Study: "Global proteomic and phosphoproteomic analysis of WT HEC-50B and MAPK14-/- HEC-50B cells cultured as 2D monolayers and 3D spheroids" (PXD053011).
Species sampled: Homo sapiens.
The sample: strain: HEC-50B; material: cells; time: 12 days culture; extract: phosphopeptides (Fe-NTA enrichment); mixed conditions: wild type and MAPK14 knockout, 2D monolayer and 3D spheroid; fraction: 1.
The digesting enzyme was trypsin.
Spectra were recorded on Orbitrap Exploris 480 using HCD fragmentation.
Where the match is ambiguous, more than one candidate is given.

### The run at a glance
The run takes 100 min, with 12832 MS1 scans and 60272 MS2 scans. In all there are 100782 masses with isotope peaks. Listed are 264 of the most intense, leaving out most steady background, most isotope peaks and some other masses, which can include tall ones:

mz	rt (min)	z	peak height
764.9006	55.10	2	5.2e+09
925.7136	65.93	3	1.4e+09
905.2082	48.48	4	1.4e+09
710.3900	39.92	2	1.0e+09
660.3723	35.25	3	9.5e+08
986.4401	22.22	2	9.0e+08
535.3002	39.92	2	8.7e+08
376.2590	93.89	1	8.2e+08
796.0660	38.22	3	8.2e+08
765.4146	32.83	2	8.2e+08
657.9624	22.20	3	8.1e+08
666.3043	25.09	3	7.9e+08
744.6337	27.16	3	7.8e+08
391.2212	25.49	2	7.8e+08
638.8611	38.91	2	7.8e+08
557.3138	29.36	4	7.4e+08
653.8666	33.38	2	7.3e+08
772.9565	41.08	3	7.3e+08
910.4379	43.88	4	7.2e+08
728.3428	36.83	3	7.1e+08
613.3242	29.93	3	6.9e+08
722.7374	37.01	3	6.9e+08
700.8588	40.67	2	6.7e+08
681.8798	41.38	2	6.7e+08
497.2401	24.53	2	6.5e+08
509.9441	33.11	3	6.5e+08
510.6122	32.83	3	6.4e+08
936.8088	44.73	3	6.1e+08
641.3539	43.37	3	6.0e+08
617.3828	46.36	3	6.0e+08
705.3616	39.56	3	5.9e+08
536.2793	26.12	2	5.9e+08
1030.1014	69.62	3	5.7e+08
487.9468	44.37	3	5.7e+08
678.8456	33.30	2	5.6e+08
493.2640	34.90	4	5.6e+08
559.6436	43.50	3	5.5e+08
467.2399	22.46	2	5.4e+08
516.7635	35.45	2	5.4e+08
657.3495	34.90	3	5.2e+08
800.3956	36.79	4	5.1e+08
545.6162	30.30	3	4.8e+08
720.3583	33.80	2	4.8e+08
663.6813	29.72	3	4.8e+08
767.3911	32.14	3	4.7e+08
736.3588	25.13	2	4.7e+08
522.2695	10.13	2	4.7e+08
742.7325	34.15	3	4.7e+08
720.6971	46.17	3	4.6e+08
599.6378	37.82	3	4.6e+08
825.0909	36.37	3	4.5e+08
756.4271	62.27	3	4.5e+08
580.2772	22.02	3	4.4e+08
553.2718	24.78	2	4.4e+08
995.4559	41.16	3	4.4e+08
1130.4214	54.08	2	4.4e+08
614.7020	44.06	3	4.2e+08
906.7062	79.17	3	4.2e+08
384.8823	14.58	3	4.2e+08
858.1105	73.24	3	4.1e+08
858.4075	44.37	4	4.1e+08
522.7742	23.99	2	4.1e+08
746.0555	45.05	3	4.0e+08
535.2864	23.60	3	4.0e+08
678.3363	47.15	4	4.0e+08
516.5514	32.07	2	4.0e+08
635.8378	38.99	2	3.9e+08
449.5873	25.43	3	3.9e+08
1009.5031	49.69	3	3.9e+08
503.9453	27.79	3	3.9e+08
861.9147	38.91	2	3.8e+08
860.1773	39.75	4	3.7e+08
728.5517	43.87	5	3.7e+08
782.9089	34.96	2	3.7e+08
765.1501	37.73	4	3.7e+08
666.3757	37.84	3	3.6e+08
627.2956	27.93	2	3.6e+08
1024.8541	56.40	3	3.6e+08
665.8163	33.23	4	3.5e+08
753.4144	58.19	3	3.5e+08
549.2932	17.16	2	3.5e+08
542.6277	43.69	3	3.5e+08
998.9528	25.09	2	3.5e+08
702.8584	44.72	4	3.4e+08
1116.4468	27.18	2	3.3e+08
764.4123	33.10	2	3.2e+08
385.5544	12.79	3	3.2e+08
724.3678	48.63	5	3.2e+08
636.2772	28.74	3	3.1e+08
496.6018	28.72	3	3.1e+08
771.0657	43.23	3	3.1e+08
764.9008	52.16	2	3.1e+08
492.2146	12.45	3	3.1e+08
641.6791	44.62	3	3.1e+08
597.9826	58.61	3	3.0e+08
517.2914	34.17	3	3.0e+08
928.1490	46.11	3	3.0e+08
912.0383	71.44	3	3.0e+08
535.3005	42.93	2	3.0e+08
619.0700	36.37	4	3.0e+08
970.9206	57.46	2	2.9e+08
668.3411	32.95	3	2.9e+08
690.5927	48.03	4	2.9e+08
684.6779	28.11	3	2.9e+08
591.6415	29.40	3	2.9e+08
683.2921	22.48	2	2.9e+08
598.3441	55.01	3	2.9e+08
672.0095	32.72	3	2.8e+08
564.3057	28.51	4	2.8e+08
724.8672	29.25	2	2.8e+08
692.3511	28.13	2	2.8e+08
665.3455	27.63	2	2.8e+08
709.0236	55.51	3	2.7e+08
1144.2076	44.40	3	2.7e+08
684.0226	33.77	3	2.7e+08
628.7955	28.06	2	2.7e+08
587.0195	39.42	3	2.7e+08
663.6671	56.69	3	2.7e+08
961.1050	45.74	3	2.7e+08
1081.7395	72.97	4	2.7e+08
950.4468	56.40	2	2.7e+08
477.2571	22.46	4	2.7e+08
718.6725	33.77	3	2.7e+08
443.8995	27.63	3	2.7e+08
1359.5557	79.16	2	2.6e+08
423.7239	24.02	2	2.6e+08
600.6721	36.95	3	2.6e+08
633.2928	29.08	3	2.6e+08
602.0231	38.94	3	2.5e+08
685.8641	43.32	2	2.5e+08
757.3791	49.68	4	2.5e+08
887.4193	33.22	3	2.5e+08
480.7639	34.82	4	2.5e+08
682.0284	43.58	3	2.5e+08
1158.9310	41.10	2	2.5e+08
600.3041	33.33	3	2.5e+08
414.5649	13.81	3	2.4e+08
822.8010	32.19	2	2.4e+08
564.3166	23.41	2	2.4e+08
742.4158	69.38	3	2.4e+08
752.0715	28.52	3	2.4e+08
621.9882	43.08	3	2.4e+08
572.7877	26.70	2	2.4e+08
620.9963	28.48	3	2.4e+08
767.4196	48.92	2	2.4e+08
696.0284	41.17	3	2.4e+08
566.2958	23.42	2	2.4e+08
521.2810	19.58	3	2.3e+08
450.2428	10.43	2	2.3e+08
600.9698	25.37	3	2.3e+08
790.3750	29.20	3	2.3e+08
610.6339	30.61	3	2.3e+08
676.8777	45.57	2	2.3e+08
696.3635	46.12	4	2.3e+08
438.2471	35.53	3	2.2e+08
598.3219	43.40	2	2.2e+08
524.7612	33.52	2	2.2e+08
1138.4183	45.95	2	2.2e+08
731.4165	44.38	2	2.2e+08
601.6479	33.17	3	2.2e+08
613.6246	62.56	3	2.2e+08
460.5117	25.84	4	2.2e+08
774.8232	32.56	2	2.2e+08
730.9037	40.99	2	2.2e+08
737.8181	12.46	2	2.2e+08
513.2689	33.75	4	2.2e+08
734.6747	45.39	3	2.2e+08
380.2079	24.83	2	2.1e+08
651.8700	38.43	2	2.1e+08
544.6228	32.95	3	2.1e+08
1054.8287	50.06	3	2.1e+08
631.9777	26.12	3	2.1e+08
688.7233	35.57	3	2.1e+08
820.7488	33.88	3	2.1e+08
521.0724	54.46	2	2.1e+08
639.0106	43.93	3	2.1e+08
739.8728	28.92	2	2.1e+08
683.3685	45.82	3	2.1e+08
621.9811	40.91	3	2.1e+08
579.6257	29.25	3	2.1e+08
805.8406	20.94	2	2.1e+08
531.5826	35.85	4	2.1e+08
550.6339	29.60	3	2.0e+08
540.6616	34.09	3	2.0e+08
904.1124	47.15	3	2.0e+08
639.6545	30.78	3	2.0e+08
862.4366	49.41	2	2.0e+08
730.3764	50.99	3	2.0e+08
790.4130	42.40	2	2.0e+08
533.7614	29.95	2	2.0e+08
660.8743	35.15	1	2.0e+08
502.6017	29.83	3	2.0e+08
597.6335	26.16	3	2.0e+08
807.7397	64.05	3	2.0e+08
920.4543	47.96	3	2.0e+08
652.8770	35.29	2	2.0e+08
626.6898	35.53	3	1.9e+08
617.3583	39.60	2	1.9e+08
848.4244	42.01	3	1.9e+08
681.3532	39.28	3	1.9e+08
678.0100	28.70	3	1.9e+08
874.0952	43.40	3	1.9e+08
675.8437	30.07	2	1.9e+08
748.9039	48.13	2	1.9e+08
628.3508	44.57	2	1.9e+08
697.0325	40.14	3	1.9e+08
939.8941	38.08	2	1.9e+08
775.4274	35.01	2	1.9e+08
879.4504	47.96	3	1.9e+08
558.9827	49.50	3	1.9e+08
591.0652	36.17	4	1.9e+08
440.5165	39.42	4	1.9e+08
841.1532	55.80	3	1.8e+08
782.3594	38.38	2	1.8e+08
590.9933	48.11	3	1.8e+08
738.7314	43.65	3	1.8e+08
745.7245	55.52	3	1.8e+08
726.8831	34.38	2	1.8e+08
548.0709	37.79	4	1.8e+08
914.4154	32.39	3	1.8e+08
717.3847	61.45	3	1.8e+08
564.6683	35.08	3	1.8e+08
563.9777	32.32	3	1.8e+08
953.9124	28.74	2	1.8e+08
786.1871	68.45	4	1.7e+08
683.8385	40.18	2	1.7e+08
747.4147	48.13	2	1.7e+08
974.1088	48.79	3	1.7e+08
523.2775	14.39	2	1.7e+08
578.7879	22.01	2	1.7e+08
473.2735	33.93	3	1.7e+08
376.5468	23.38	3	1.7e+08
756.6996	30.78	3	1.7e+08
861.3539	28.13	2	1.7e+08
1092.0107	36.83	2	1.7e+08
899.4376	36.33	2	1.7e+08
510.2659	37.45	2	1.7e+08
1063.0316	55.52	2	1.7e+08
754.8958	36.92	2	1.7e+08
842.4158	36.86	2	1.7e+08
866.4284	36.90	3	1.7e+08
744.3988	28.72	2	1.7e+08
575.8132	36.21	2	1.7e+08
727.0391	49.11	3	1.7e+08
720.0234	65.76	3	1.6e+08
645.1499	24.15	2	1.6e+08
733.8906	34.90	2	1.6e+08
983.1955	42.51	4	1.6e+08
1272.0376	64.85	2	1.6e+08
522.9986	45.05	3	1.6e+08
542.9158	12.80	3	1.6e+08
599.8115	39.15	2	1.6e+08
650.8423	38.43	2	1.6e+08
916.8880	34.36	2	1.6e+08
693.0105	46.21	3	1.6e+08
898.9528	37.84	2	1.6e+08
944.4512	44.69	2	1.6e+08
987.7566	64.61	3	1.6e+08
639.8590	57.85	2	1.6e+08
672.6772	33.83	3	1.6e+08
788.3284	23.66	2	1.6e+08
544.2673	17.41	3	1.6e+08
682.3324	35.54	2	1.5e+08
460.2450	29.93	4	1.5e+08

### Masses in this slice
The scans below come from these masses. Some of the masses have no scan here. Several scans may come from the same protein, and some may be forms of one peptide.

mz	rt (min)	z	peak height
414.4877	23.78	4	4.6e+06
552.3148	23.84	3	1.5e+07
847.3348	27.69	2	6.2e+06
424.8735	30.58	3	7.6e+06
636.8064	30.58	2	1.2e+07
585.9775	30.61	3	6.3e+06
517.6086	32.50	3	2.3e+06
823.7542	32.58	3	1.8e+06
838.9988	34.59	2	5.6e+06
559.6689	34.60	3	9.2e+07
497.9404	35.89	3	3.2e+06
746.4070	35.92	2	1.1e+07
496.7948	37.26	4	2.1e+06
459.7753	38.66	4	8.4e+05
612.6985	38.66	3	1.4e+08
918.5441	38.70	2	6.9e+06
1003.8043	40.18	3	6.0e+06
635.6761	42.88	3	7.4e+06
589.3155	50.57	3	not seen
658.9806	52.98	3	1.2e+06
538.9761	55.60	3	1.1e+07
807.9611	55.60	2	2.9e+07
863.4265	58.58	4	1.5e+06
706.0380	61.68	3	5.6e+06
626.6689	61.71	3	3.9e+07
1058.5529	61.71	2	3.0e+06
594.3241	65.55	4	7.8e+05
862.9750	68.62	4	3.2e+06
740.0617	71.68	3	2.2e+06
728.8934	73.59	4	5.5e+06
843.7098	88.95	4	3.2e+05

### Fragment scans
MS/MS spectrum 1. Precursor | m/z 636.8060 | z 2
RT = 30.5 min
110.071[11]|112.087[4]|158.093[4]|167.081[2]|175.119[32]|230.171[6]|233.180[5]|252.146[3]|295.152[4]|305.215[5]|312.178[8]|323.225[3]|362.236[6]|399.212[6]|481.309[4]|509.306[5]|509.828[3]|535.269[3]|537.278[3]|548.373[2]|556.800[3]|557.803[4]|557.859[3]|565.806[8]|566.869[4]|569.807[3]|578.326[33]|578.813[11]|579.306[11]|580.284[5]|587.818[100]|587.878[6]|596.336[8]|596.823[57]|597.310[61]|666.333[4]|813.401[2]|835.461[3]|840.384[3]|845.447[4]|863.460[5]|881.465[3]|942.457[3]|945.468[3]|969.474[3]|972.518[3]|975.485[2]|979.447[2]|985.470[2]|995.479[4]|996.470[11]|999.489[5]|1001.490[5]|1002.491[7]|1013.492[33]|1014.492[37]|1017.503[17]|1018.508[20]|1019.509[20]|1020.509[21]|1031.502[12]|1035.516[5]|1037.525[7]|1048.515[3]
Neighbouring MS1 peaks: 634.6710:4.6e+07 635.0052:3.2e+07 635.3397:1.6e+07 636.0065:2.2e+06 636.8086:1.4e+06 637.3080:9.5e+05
Peak annotations: 175.119 y1; 312.178 y2; 399.212 y3; 597.310 y5; 362.236 b1; 509.306 b2; 158.093 y1-NH3; 295.152 y2-NH3; 579.306 y5-H2O; 580.284 y5-NH3; 666.333 y6-H3PO4; 813.401 y7-H3PO4; 578.326 b3-H3PO4; 863.460 b6-H3PO4; 481.309 a2; 587.818 parent-H3PO4++; 110.071 H immonium; 112.087 R-NH3 immonium; 305.215 cleaved tag
Peptide call: [TMTpro]-GFS[Phospho]PTSHR
Confidence in the match: 0.99

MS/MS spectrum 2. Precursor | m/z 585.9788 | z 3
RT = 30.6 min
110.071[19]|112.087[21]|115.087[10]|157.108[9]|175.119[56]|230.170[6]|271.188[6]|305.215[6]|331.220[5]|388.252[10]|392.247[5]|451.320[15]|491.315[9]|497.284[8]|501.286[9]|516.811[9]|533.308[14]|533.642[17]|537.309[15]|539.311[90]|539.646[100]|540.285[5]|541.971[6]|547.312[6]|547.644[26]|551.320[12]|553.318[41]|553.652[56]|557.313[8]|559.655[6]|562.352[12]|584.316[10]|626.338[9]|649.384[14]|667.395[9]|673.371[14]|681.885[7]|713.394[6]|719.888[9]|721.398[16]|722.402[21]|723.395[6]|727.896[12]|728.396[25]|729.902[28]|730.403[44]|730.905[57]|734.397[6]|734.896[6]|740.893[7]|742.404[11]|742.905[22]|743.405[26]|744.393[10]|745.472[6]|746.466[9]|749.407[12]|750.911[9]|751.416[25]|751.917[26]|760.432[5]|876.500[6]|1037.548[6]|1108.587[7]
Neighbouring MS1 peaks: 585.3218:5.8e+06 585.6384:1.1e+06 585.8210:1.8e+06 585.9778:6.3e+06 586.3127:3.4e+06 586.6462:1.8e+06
Peak annotations: 175.119 y1; 331.220 y2; 557.313 y4; 392.247 b1; 491.315 b2; 562.352 b3; 649.384 b4; 516.811 b7++; 157.108 y1-H2O; 540.285 y4-NH3; 626.338 y5-H3PO4; 584.316 y10-H3PO4++; 551.320 b8-H3PO4++; 553.318 parent-H3PO4+++; 112.087 R-NH3 immonium; 305.215 cleaved tag; 553.652 parent-H3PO4+++ isotope
Peptide call: [TMTpro]-SVASLNRS[Phospho]PERR
Confidence in the match: 0.99

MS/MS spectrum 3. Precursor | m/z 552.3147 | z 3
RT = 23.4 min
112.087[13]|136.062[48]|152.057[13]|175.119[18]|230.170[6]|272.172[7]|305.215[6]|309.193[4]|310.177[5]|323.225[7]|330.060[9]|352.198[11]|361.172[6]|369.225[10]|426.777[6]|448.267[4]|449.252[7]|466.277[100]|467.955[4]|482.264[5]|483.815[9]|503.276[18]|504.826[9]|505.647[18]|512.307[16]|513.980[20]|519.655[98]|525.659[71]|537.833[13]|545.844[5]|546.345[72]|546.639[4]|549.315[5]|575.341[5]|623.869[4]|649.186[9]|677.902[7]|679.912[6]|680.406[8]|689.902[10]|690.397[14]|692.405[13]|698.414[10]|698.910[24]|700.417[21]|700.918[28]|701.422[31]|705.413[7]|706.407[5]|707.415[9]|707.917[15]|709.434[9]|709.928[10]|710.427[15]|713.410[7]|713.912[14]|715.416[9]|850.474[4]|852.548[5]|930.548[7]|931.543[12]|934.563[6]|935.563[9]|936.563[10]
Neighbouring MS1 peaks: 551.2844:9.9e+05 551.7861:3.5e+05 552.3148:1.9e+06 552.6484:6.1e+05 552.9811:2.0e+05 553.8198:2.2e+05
Peak annotations: 175.119 y1; 272.172 y2; 369.225 y3; 466.277 y4; 852.548 b2; 426.777 b2++; 504.826 b3++; 352.198 y3-NH3; 448.267 y4-H2O; 449.252 y4-NH3; 549.315 y5-H3PO4; 705.413 y6-H3PO4; 546.345 b4-H3PO4++; 519.655 parent-H3PO4+++; 546.639 parent-NH3+++; 112.087 R-NH3 immonium; 305.215 cleaved tag
Peptide call: [TMTpro]-K[TMTpro]DRT[Phospho]PPPR
Confidence in the match: 0.99

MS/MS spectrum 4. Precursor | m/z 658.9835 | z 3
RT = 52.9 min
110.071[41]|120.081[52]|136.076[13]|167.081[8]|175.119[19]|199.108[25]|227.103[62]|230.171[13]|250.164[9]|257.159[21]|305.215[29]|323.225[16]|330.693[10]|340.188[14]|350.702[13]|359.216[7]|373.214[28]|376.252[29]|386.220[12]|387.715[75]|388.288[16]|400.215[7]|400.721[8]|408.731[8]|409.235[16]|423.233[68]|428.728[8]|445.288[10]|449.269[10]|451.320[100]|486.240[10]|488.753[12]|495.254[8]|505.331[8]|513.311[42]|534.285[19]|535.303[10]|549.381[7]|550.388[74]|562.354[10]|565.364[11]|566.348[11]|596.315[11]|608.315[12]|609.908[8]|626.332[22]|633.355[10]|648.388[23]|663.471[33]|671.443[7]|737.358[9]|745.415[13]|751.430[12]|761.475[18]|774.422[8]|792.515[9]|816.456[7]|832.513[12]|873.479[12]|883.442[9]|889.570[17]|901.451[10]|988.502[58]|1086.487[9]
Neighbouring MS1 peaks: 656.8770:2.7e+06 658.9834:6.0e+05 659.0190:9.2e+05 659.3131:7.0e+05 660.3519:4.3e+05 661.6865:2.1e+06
Peak annotations: 175.119 y1; 376.252 b1; 513.311 b2; 257.159 b2++; 330.693 b3++; 774.422 b4; 387.715 b4++; 423.233 b5++; 488.753 b6++; 901.451 y8-H3PO4; 110.071 H immonium; 120.081 F immonium; 305.215 cleaved tag
Peptide call: [TMTpro]-AHFNAMFQPSS[Phospho]PTR
Confidence in the match: 0.60
Could also be: [TMTpro]-AHFNAMFQPS[Phospho]SPTR - 0.30
The fragments leave the site open.

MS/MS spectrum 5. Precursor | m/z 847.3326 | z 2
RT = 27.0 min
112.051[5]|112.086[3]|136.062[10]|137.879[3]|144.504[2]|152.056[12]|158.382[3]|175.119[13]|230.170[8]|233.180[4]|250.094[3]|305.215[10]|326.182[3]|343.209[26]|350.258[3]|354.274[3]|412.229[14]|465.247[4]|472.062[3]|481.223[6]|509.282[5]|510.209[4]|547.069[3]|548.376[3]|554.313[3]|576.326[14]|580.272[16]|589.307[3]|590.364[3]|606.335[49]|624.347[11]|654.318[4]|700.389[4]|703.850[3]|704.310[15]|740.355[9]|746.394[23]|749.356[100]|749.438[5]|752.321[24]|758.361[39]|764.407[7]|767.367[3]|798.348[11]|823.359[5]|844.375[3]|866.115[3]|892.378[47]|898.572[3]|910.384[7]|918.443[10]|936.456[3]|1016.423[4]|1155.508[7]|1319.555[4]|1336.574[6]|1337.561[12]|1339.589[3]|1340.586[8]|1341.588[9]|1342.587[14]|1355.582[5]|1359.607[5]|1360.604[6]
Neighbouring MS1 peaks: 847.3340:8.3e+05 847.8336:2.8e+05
Peak annotations: 175.119 y1; 343.209 y3; 510.209 y4; 704.310 y6; 465.247 b1; 580.272 b2; 752.321 b4; 823.359 b5; 326.182 y3-NH3; 412.229 y4-H3PO4; 509.282 y5-H3PO4; 606.335 y6-H3PO4; 844.375 y8-H3PO4; 1016.423 y10-H3PO4; 892.378 b6-H3PO4; 798.348 parent-H3PO4++; 112.086 R-NH3 immonium; 305.215 cleaved tag
Peptide call: [TMTpro]-C[Carbamidomethyl]DGDAS[Phospho]PPS[Phospho]PAR
Confidence in the match: 0.99

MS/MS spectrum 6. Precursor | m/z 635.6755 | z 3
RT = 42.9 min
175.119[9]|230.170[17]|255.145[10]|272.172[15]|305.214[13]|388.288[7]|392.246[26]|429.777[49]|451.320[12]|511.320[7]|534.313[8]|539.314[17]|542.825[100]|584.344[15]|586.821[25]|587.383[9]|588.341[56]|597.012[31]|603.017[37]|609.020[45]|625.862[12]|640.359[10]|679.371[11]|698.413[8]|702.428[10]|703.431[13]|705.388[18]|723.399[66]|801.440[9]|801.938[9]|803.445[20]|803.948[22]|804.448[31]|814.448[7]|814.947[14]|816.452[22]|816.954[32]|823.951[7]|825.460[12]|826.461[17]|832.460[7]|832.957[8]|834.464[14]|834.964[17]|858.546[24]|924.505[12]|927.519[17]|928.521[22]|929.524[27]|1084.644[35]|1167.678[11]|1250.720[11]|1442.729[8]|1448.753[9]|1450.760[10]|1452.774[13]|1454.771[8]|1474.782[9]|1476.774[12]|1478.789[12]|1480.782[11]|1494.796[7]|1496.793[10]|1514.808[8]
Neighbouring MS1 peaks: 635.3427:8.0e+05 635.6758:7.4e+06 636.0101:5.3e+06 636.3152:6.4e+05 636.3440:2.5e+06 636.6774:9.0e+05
Peak annotations: 175.119 y1; 272.172 y2; 858.546 y5; 429.777 y5++; 1084.644 y7; 542.825 y7++; 392.246 b1; 539.314 b2; 640.359 b3; 255.145 y2-NH3; 534.313 y7-NH3++; 1167.678 y8-H3PO4; 584.344 y8-H3PO4++; 723.399 b4-H3PO4; 511.320 a2; 603.017 parent-H3PO4+++; 587.383 int GPK[TMTpro]; 305.214 cleaved tag
Peptide call: [TMTpro]-SFTT[Phospho]PEGPK[TMTpro]PR
Confidence in the match: 0.99

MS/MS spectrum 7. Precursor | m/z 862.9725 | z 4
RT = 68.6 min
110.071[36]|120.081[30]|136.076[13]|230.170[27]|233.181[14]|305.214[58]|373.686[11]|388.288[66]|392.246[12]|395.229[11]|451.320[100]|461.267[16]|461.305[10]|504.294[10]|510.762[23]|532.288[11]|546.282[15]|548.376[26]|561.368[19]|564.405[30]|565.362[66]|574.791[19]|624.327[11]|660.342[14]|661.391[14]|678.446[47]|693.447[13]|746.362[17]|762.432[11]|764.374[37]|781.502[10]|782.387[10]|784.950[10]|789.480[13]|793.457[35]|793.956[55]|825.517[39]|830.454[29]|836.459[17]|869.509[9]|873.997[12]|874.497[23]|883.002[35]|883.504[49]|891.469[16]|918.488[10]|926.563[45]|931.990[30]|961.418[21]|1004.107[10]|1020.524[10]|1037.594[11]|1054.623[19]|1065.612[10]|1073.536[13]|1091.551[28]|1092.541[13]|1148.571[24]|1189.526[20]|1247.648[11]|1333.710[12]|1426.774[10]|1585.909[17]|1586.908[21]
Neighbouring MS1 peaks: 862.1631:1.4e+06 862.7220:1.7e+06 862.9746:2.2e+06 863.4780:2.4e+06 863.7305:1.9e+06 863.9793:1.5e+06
Peak annotations: 451.320 y1; 565.362 y2; 678.446 y3; 825.517 y4; 926.563 y5; 1054.623 y6; 1585.909 y11; 793.457 y11++; 392.246 b1; 961.418 b6; 1189.526 b8; 931.990 b11++; 1037.594 y6-NH3; 461.267 b2-H3PO4; 764.374 b5-H3PO4; 1091.551 b8-H3PO4; 883.002 b11-H3PO4++; 1020.524 b13-NH3++; 395.229 int PPLS; 532.288 int PPLSH; 561.368 int QK[TMTpro]; 660.342 int PPLSHQ; 789.480 int DIQK[TMTpro]; 110.071 H immonium; 120.081 F immonium; 305.214 cleaved tag; 793.956 y11++ isotope; 883.504 b11-H3PO4++ isotope; 1586.908 y11 isotope
Peptide call: [TMTpro]-SS[Phospho]TSDVLDIQK[TMTpro]PPLSHQTFLNK[TMTpro] selected as M+1
Confidence in the match: 0.45
Could also be: [TMTpro]-SSTS[Phospho]DVLDIQK[TMTpro]PPLSHQTFLNK[TMTpro] selected as M+1 - 0.35; [TMTpro]-SST[Phospho]SDVLDIQK[TMTpro]PPLSHQTFLNK[TMTpro] selected as M+1 - 0.15
The fragments leave the site open.

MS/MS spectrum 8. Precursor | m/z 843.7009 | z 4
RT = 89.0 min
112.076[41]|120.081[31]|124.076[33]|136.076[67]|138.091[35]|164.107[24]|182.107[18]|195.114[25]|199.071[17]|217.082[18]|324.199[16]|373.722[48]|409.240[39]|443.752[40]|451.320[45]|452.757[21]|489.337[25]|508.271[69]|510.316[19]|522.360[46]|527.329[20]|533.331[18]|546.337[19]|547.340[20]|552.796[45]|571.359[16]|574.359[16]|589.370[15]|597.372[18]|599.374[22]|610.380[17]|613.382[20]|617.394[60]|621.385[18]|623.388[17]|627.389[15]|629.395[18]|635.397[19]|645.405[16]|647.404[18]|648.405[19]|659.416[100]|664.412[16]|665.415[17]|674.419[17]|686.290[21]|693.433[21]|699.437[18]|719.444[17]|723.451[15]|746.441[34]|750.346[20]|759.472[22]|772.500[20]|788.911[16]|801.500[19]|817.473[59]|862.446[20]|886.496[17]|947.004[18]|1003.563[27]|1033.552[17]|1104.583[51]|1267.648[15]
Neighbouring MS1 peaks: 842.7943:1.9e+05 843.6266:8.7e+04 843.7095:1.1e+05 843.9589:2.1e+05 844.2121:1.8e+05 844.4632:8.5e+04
Peak annotations: 451.320 y1; 522.360 y2; 659.416 y3; 772.500 y4; 1003.563 y6; 947.004 y14++; 489.337 b2; 617.394 b3; 746.441 b4; 817.473 b5; 1033.552 b7; 1104.583 b8; 1267.648 b9; 599.374 b3-H2O; 886.496 b6-H2O; 120.081 F immonium; 136.076 Y immonium
Peptide call: [TMTpro]-ALQEASEAYLVGLFEDTNLC[Carbamidomethyl]AIHAK[TMTpro]
Confidence in the match: 0.99

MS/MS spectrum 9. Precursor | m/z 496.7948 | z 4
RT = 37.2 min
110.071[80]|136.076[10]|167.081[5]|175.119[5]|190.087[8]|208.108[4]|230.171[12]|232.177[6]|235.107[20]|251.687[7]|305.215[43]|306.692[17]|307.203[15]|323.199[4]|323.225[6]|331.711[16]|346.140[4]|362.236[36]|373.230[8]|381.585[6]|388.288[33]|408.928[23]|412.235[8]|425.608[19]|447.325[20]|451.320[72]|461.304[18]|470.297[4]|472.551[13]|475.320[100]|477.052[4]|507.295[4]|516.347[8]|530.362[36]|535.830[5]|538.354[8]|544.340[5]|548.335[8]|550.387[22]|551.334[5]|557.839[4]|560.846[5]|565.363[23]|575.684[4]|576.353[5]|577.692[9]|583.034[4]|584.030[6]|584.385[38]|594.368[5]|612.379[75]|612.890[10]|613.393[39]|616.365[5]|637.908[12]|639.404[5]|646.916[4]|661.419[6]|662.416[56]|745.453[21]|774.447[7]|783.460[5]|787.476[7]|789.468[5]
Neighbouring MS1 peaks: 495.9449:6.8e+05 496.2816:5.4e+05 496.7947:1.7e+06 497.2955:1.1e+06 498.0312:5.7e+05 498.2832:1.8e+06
Peak annotations: 451.320 y1; 565.363 y2; 662.416 y3; 331.711 y3++; 362.236 b1; 475.320 b2; 612.379 b3; 306.692 b3++; 548.335 y2-NH3; 323.199 y3-NH3++; 745.453 y4-H3PO4; 373.230 y4-H3PO4++; 637.908 y6-H3PO4++; 594.368 b3-H2O; 612.890 b6-H3PO4++; 661.419 b7-H3PO4++; 447.325 a2; 584.385 a3; 530.362 int PK[TMTpro]; 110.071 H immonium; 305.215 cleaved tag
Peptide call: [TMTpro]-GIHPK[TMTpro]T[Phospho]PNK[TMTpro]
Confidence in the match: 0.99

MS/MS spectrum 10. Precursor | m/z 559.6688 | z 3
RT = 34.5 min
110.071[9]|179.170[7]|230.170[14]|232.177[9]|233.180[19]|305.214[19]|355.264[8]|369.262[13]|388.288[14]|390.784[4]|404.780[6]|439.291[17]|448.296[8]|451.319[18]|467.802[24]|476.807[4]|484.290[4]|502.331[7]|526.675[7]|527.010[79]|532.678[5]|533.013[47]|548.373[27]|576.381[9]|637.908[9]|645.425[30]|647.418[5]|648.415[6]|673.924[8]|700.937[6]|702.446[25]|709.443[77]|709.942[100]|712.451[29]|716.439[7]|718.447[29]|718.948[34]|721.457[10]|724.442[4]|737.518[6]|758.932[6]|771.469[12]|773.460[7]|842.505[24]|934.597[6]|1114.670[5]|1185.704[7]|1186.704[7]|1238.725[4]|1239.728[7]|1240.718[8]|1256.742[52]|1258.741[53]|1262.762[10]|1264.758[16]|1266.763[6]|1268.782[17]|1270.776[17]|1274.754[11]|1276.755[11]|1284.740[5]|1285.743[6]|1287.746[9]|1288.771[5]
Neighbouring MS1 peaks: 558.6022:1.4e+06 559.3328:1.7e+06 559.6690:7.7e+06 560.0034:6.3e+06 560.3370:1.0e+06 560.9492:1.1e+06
Peak annotations: 451.319 y1; 548.373 y2; 645.425 y3; 702.446 y4; 737.518 b1; 369.262 b1++; 404.780 b2++; 771.469 y5-H3PO4; 842.505 y6-H3PO4; 439.291 b3-H3PO4++; 934.597 b4-H3PO4; 467.802 b4-H3PO4++; 527.010 parent-H3PO4+++; 305.214 cleaved tag
Peptide call: [TMTpro]-K[TMTpro]AS[Phospho]GPPK[TMTpro]
Confidence in the match: 0.99

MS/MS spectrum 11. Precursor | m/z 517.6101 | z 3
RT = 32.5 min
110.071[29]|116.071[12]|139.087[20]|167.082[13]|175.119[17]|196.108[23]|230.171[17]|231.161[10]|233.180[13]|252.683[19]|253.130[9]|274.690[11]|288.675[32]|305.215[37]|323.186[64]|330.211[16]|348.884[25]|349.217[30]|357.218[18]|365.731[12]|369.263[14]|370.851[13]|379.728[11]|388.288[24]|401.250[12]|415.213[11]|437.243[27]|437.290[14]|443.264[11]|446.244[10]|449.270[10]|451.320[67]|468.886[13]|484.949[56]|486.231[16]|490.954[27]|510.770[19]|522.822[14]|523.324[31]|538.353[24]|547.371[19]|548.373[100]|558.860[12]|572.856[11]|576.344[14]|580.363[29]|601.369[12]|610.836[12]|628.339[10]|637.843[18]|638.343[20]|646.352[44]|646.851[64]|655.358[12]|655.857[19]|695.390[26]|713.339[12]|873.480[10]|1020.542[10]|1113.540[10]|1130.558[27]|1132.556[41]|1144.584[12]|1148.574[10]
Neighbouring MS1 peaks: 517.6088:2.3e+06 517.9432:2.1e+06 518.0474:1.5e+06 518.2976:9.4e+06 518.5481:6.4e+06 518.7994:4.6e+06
Peak annotations: 451.320 y1; 580.363 y2; 695.390 y3; 231.161 b1++; 576.344 b2; 288.675 b2++; 486.231 b5++; 323.186 b3-H3PO4++; 379.728 b4-H3PO4++; 873.480 b5-H3PO4; 437.243 b5-H3PO4++; 484.949 parent-H3PO4+++; 305.215 cleaved tag
Peptide call: [TMTpro]-RDS[Phospho]IDEK[TMTpro]
Confidence in the match: 0.85

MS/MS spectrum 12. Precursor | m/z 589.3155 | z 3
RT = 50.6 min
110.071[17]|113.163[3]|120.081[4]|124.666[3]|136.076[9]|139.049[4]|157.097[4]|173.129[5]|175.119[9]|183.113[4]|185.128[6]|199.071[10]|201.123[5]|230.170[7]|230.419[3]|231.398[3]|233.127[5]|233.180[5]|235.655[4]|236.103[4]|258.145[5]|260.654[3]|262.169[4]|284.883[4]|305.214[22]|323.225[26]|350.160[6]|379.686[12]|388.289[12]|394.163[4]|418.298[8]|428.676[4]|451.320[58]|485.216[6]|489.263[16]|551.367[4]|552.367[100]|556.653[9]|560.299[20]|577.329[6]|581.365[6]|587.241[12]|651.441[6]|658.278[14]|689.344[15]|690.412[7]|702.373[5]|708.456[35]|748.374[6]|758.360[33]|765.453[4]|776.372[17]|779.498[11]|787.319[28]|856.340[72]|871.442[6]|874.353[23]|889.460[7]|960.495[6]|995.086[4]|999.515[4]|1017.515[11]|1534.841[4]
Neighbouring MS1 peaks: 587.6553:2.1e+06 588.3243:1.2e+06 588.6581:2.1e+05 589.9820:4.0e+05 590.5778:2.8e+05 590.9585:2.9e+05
Peak annotations: 451.320 y1; 552.367 y2; 651.441 y3; 708.456 y4; 779.498 y5; 587.241 b2; 658.278 b3; 787.319 b4; 874.353 b5; 489.263 b2-H3PO4; 560.299 b3-H3PO4; 689.344 b4-H3PO4; 776.372 b5-H3PO4; 856.340 b5-H2O; 889.460 b6-H3PO4; 960.495 b7-H3PO4; 1017.515 b8-H3PO4; 556.653 parent-H3PO4+++; 157.097 int GV; 173.129 int SL-CO; 183.113 int SL-H2O; 185.128 int LA; 201.123 int SL; 258.145 int GVT; 305.214 cleaved tag
Peptide call: [TMTpro]-S[Phospho]DAESLAGVTK[TMTpro]
Confidence in the match: 0.99

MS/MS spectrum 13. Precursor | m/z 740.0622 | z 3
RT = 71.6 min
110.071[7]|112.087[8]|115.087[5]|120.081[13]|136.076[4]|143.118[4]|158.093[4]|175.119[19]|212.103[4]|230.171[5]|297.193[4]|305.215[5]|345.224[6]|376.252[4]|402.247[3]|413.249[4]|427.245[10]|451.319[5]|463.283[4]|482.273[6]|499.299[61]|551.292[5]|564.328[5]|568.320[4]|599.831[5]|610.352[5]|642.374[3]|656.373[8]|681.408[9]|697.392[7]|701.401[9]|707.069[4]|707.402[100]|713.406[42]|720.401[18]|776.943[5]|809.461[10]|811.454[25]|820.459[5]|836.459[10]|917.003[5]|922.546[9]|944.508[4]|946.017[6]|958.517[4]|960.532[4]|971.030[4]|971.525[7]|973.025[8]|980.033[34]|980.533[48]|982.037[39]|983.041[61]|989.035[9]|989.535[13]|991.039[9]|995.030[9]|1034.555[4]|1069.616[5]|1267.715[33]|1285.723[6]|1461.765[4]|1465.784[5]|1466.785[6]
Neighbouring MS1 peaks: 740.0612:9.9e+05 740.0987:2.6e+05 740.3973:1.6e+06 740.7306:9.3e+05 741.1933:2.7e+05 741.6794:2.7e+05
Peak annotations: 175.119 y1; 345.224 y3; 402.247 y4; 499.299 y5; 376.252 b1; 463.283 b2; 610.352 b3; 427.245 b5++; 599.831 b8++; 656.373 b9++; 720.401 b10++; 776.943 b11++; 158.093 y1-NH3; 482.273 y5-NH3; 568.320 y6-H3PO4; 681.408 y7-H3PO4; 809.461 y8-H3PO4; 922.546 y9-H3PO4; 1069.616 y10-H3PO4; 1267.715 y12-H3PO4; 836.459 b5-NH3; 1034.555 b7-NH3; 811.454 b12-H3PO4++; 917.003 b15-H3PO4++; 707.402 parent-H3PO4+++; 212.103 int PGG; 112.087 R-NH3 immonium; 120.081 F immonium; 305.215 cleaved tag
Peptide call: [TMTpro]-ASFSRPTFLQLS[Phospho]PGGLR
Confidence in the match: 0.99

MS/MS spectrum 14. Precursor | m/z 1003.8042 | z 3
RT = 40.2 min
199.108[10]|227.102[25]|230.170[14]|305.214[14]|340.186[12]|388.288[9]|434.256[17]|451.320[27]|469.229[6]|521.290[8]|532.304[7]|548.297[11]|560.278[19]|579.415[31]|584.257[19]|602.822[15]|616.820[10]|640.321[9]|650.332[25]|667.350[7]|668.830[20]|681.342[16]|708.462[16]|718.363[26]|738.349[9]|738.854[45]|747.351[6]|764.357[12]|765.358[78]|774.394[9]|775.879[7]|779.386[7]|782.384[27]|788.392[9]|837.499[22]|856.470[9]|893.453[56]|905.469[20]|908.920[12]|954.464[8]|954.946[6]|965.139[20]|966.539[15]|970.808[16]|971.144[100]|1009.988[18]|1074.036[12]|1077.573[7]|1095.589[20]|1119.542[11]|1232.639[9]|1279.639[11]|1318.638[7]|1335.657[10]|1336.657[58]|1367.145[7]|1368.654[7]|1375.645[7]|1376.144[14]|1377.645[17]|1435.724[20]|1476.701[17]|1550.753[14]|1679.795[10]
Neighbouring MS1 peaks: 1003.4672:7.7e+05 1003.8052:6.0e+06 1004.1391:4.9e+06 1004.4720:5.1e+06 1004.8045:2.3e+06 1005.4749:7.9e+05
Peak annotations: 1119.542 y13; 560.278 y13++; 1476.701 y17; 738.854 y17++; 305.214 cleaved tag
Peptide call: [TMTpro]-GGWGGGGGGWGGGGGGGGGWGGGGGGGRGGFQGR selected as M+1
Confidence in the match: 0.60
Could also be: [TMTpro]-C[Carbamidomethyl]TLTHDAMC[Carbamidomethyl]SDGLC[Carbamidomethyl]C[Carbamidomethyl]RRC[Carbamidomethyl]K[TMTpro] - 0.15
More than one peptide fits the precursor and some of the fragments.

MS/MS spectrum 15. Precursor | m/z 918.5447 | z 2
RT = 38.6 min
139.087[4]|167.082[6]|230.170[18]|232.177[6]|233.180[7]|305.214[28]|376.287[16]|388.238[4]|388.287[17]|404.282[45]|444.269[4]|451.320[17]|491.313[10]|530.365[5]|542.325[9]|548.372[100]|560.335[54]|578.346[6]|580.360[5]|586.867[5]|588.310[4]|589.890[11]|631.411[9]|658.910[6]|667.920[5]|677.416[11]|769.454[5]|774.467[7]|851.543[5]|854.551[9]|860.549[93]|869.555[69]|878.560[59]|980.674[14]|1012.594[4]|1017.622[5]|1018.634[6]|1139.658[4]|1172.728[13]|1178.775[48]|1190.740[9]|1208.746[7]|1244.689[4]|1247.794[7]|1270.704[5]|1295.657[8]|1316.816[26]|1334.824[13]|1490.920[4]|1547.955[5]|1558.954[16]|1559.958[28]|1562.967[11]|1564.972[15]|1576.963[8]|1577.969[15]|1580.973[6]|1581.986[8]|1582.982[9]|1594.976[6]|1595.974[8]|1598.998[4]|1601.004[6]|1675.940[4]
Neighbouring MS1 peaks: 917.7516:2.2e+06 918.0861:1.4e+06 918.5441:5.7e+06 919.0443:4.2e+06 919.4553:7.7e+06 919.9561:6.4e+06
Peak annotations: 451.320 y1; 548.372 y2; 980.674 y3; 1178.775 y5; 589.890 y5++; 404.282 b1; 491.313 b2; 530.365 y2-H2O; 1247.794 y6-H3PO4; 1334.824 y7-H3PO4; 667.920 y7-H3PO4++; 560.335 b3-H3PO4; 1190.740 b6-H3PO4; 1270.704 b6-H2O; 376.287 a1; 869.555 parent-H3PO4++; 631.411 int PTK[TMTpro]; 305.214 cleaved tag
Peptide call: [TMTpro]-VSS[Phospho]PTK[TMTpro]PK[TMTpro]
Confidence in the match: 0.99

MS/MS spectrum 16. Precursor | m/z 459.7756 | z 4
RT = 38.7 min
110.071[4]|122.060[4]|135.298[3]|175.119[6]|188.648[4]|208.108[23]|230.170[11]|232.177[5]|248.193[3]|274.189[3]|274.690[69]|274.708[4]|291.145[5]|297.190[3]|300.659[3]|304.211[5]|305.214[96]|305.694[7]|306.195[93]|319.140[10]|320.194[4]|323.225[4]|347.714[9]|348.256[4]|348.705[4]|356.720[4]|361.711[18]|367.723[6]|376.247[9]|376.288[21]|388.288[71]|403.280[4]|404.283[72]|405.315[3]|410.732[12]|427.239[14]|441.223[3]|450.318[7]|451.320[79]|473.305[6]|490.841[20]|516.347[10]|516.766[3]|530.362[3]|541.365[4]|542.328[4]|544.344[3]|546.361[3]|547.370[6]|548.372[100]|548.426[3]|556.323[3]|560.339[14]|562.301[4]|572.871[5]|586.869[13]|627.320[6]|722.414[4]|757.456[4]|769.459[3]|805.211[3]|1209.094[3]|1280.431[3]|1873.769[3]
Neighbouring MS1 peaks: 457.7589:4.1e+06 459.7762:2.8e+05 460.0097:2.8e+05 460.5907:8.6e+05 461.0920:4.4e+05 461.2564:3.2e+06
Same neutral mass as scan 15, at another charge and at about the same time. Shared peaks include that scan's b1, y1 and y2.
Peak annotations: 451.320 y1; 548.372 y2; 274.690 y2++; 490.841 y3++; 541.365 y4++; 404.283 b1; 530.362 y2-H2O; 473.305 b2-H2O; 560.339 b3-H3PO4; 376.288 a1; 305.214 cleaved tag
Peptide call: [TMTpro]-VSS[Phospho]PTK[TMTpro]PK[TMTpro]
Confidence in the match: 0.65
Could also be: [TMTpro]-VS[Phospho]SPTK[TMTpro]PK[TMTpro] - 0.30
The fragments leave the site open.

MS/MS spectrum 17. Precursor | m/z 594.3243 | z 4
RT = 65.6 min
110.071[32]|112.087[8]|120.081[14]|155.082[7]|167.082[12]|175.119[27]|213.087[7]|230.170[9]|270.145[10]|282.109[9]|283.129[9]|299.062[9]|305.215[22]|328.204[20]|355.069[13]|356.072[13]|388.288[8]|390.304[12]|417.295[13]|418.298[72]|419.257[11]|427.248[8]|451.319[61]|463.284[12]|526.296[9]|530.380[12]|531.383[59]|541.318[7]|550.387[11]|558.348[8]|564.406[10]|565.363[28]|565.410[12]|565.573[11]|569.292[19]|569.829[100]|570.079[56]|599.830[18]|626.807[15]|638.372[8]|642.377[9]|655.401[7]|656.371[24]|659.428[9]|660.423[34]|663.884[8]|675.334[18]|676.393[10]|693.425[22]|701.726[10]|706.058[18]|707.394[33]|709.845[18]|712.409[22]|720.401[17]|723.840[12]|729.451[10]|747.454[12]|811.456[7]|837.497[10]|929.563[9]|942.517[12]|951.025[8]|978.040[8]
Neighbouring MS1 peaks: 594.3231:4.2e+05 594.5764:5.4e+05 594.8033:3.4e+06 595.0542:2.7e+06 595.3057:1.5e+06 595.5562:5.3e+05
Compared with scan 13, this peptide measures about 156.10 Da heavier. Recurring here: scan 13's b2, b5++, b8++, b9++, b10++ and y1. Moved by the same mass: that scan's y4 to 558.348 (y5 here), y5 to 655.401 (y6 here).
Peak annotations: 175.119 y1; 558.348 y5; 655.401 y6; 328.204 y6++; 463.284 b2; 427.248 b5++; 526.296 b7++; 599.830 b8++; 656.371 b9++; 720.401 b10++; 541.318 y5-NH3; 638.372 y6-NH3; 837.497 y8-H3PO4; 419.257 y8-H3PO4++; 663.884 y12-H3PO4++; 712.409 y13-H3PO4++; 951.025 y17-H3PO4++; 811.456 b12-H3PO4++; 569.829 parent-H3PO4++++; 112.087 R-NH3 immonium; 120.081 F immonium; 305.215 cleaved tag; 570.079 parent-H3PO4++++ isotope
Peptide call: [TMTpro]-ASFSRPTFLQLS[Phospho]PGGLRR
Confidence in the match: 0.99

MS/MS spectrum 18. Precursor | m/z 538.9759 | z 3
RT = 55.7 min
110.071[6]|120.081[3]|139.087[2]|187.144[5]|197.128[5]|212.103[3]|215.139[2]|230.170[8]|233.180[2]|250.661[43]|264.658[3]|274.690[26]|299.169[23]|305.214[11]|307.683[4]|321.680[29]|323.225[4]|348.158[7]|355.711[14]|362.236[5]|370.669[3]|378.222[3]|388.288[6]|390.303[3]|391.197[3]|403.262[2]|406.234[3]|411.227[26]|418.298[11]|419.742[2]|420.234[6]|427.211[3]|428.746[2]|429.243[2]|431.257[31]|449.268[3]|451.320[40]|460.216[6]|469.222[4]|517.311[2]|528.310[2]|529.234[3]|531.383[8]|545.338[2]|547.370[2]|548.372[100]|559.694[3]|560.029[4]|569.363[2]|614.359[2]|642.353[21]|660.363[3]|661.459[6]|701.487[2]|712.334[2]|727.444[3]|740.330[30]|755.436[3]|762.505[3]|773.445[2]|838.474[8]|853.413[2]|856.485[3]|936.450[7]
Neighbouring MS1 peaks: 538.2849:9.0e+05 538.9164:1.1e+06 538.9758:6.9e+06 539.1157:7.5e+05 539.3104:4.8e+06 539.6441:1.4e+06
Peak annotations: 451.320 y1; 548.372 y2; 274.690 y2++; 661.459 y3; 762.505 y4; 362.236 b1; 529.234 b2; 740.330 b4; 853.413 b5; 431.257 b2-H3PO4; 528.310 b3-H3PO4; 642.353 b4-H3PO4; 755.436 b5-H3PO4; 856.485 b6-H3PO4; 936.450 b6-H2O; 712.334 a4; 187.144 int LT-CO; 197.128 int LT-H2O; 212.103 int PN; 215.139 int LT; 305.214 cleaved tag
Peptide call: [TMTpro]-GS[Phospho]PNLTLPK[TMTpro]
Confidence in the match: 0.99

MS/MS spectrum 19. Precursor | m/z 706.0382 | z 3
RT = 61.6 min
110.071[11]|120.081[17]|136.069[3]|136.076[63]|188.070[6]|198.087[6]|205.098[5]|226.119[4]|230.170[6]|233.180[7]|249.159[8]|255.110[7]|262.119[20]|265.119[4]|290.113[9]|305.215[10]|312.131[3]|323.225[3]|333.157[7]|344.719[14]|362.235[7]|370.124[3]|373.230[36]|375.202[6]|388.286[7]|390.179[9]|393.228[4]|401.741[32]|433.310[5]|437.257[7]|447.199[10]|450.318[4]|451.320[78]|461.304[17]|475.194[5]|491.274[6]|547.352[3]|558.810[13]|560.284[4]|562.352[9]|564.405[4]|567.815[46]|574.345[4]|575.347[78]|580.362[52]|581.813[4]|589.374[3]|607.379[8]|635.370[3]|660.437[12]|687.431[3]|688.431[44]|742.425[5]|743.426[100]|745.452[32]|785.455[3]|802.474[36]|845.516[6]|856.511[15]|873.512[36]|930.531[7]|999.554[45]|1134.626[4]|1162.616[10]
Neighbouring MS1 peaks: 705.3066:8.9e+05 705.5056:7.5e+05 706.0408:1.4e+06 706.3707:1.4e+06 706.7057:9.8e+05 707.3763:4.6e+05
Peak annotations: 451.320 y1; 580.362 y2; 743.426 y3; 856.511 y4; 362.235 b1; 461.304 b2; 575.347 b3; 688.431 b4; 745.452 b5; 802.474 b6; 873.512 b7; 930.531 b8; 562.352 y2-H2O; 785.455 b6-NH3; 999.554 b9-H3PO4; 1162.616 b10-H3PO4; 433.310 a2; 547.352 a3; 660.437 a4; 845.516 a7; 136.076 Y immonium; 305.215 cleaved tag
Peptide call: [TMTpro]-GVNIGGAGS[Phospho]YIYEK[TMTpro]
Confidence in the match: 0.99

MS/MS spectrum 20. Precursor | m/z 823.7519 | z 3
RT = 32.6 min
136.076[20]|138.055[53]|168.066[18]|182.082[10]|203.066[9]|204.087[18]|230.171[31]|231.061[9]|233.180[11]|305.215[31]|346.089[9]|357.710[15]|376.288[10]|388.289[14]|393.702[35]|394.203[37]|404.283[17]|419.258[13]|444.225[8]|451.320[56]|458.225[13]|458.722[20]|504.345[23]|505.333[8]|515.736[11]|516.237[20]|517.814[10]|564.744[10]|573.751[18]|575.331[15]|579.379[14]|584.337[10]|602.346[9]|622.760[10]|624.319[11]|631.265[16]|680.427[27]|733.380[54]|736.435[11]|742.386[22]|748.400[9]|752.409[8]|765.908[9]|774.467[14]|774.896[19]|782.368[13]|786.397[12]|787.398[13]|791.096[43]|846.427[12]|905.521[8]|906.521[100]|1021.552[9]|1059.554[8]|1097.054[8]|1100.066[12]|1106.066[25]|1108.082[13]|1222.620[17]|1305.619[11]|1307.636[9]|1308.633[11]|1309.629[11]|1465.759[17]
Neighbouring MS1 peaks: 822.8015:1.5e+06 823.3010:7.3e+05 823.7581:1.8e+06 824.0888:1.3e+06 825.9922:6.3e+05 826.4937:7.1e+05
Peak annotations: 451.320 y1; 579.379 y2; 680.427 y3; 906.521 y5; 1021.552 y6; 1222.620 y9; 419.258 b1; 624.319 b5++; 782.368 b9++; 517.814 b4-H3PO4++; 575.331 b5-H3PO4++; 1465.759 b9-H3PO4; 733.380 b9-H3PO4++; 846.427 b11-H3PO4++; 791.096 parent-H3PO4+++; 305.215 cleaved tag
Peptide call: [TMTpro]-NK[TMTpro]NS[Phospho]DGGSDPETQK[TMTpro]
Confidence in the match: 0.99

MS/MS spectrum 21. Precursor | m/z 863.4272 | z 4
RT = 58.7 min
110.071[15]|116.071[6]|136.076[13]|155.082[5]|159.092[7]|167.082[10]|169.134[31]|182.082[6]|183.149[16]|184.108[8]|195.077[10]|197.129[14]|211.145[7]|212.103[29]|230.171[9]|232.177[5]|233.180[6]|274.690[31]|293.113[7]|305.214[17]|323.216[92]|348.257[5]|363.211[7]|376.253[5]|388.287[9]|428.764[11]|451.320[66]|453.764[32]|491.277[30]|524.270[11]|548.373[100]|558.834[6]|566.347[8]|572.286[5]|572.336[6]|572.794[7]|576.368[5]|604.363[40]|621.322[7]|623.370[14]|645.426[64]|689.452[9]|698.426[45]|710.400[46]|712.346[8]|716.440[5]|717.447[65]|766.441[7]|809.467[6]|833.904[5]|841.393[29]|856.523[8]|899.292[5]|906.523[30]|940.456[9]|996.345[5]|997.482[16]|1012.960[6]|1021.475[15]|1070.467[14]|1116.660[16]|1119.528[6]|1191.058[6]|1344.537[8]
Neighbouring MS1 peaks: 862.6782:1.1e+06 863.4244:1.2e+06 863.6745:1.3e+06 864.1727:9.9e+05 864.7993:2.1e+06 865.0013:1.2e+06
Peak annotations: 451.320 y1; 548.373 y2; 274.690 y2++; 645.426 y3; 323.216 y3++; 856.523 y5; 428.764 y5++; 376.253 b1; 491.277 b2; 604.363 b3; 717.447 b4; 348.257 a1; 576.368 a3; 689.452 a4; 155.082 int GP; 169.134 int VP-CO; 183.149 int IP-CO; 184.108 int PN-CO; 197.129 int VP; 211.145 int IP; 212.103 int PN; 110.071 H immonium; 136.076 Y immonium; 305.214 cleaved tag
Peptide call: [TMTpro]-ADLIPYQDS[Phospho]PEGPDHSSASSGVPNPPK[TMTpro]
Confidence in the match: 0.50
Could also be: [TMTpro]-ADLIPY[Phospho]QDSPEGPDHSSASSGVPNPPK[TMTpro] - 0.15; [TMTpro]-ADLIPYQDSPEGPDHS[Phospho]SASSGVPNPPK[TMTpro] - 0.05; [TMTpro]-ADLIPYQDSPEGPDHSS[Phospho]ASSGVPNPPK[TMTpro] - 0.05
The fragments leave the site open.

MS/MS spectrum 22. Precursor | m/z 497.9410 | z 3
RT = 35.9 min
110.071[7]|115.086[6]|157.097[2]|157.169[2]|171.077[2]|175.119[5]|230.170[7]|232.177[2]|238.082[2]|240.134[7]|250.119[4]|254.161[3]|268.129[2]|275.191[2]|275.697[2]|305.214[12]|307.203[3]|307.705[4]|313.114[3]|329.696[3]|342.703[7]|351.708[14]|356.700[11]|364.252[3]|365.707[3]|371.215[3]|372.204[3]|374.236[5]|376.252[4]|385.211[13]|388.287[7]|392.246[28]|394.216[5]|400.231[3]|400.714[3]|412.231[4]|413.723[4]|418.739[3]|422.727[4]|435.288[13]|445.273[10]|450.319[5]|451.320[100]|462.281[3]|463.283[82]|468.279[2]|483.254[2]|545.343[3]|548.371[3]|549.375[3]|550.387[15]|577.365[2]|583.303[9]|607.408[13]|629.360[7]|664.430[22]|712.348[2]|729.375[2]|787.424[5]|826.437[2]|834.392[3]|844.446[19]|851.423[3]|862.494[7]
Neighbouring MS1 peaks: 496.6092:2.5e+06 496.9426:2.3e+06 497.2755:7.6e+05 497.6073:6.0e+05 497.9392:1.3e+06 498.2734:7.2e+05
Peak annotations: 451.320 y1; 550.387 y2; 275.697 y2++; 607.408 y3; 664.430 y4; 392.246 b1; 463.283 b2; 374.236 y5-H2O++; 445.273 b2-H2O; 629.360 b4-H3PO4; 787.424 b6-H3PO4; 844.446 b7-H3PO4; 364.252 a1; 435.288 a2; 157.097 int GV; 305.214 cleaved tag
Peptide call: [TMTpro]-SAPS[Phospho]TGGVK[TMTpro]
Confidence in the match: 0.95

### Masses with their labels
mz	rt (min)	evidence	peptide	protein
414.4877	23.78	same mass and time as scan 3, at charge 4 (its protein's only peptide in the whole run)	[TMTpro]-K[TMTpro]DRT[Phospho]PPPR	RPS26 (or a close relative) (rests on one peptide)
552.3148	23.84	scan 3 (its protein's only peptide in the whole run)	[TMTpro]-K[TMTpro]DRT[Phospho]PPPR	RPS26 (or a close relative) (rests on one peptide)
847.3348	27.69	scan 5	[TMTpro]-C[Carbamidomethyl]DGDAS[Phospho]PPS[Phospho]PAR	SLBP
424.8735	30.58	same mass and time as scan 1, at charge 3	[TMTpro]-GFS[Phospho]PTSHR	GTF3C2
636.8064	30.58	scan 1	[TMTpro]-GFS[Phospho]PTSHR	GTF3C2
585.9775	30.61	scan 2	[TMTpro]-SVASLNRS[Phospho]PERR	PTPN13
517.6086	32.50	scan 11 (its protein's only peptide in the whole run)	[TMTpro]-RDS[Phospho]IDEK[TMTpro]	DNAJC16 (rests on one peptide)
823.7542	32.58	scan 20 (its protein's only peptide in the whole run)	[TMTpro]-NK[TMTpro]NS[Phospho]DGGSDPETQK[TMTpro]	WBP4 (rests on one peptide)
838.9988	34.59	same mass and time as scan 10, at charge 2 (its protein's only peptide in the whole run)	[TMTpro]-K[TMTpro]AS[Phospho]GPPK[TMTpro]	CRIP2 (rests on one peptide)
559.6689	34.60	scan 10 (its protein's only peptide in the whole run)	[TMTpro]-K[TMTpro]AS[Phospho]GPPK[TMTpro]	CRIP2 (rests on one peptide)
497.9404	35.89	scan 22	[TMTpro]-SAPS[Phospho]TGGVK[TMTpro]	H3-3A
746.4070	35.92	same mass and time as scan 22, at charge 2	[TMTpro]-SAPS[Phospho]TGGVK[TMTpro]	H3-3A
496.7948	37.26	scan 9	[TMTpro]-GIHPK[TMTpro]T[Phospho]PNK[TMTpro]	SLBP
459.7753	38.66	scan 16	[TMTpro]-VSS[Phospho]PTK[TMTpro]PK[TMTpro] (site uncertain)	GTF3C2
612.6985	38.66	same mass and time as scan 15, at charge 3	[TMTpro]-VSS[Phospho]PTK[TMTpro]PK[TMTpro]	GTF3C2
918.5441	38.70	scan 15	[TMTpro]-VSS[Phospho]PTK[TMTpro]PK[TMTpro]	GTF3C2
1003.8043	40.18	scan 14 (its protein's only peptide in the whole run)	[TMTpro]-GGWGGGGGGWGGGGGGGGGWGGGGGGGRGGFQGR selected as M+1 (uncertain)	FAM98B, if the peptide is right (rests on one peptide)
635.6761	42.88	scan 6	[TMTpro]-SFTT[Phospho]PEGPK[TMTpro]PR	SLBP
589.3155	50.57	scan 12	[TMTpro]-S[Phospho]DAESLAGVTK[TMTpro]	PTPN13
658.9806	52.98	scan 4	[TMTpro]-AHFNAMFQPSS[Phospho]PTR (site uncertain)	GTF3C2
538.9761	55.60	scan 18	[TMTpro]-GS[Phospho]PNLTLPK[TMTpro]	PTPN13
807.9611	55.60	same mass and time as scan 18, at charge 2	[TMTpro]-GS[Phospho]PNLTLPK[TMTpro]	PTPN13
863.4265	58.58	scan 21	[TMTpro]-ADLIPYQDS[Phospho]PEGPDHSSASSGVPNPPK[TMTpro] (uncertain)	GTF3C2, if the peptide is right
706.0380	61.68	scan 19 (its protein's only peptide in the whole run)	[TMTpro]-GVNIGGAGS[Phospho]YIYEK[TMTpro]	CRIP2 (rests on one peptide)
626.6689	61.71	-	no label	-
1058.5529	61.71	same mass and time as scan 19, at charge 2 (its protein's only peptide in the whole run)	[TMTpro]-GVNIGGAGS[Phospho]YIYEK[TMTpro]	CRIP2 (rests on one peptide)
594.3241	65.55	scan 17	[TMTpro]-ASFSRPTFLQLS[Phospho]PGGLRR	PPM1J
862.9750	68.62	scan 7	[TMTpro]-SS[Phospho]TSDVLDIQK[TMTpro]PPLSHQTFLNK[TMTpro] selected as M+1 (site uncertain)	PTPN13
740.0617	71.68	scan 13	[TMTpro]-ASFSRPTFLQLS[Phospho]PGGLR	PPM1J
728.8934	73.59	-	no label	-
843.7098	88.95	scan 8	[TMTpro]-ALQEASEAYLVGLFEDTNLC[Carbamidomethyl]AIHAK[TMTpro]	H3-3A (or a close relative)

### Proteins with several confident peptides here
- Scans 1, 4, 15 and 16: 3 peptides of General transcription factor 3C polypeptide 2 (GTF3C2, Q8WUA4). These scans cover residues 218-225, 883-896 and 899-906 of its 911 residues. Scan 21 may belong here too.
- Scans 2, 7, 12 and 18: 4 peptides of Tyrosine-protein phosphatase non-receptor type 13 (PTPN13, Q12923). These scans cover residues 214-235, 1010-1020, 1026-1037 and 2031-2039 of its 2485 residues.
- Scans 5, 6 and 9: 3 peptides of Histone RNA hairpin-binding protein (SLBP, Q14493). These scans cover residues 15-26, 59-69 and 166-174 of its 270 residues.
- Scans 8 and 22: 2 peptides of Histone H3.3 (H3-3A, P84243). These scans cover residues 29-37 and 92-116 of its 136 residues. 1 of the peptides could also come from a close relative.
- Scans 10 and 19: 2 peptides of Cysteine-rich protein 2 (CRIP2, P52943). These scans cover residues 66-79 and 102-108 of its 208 residues.
- Scans 13 and 17: 2 peptides of Protein phosphatase 1J (PPM1J, Q5JR12). These scans cover residues 65-82 of its 505 residues.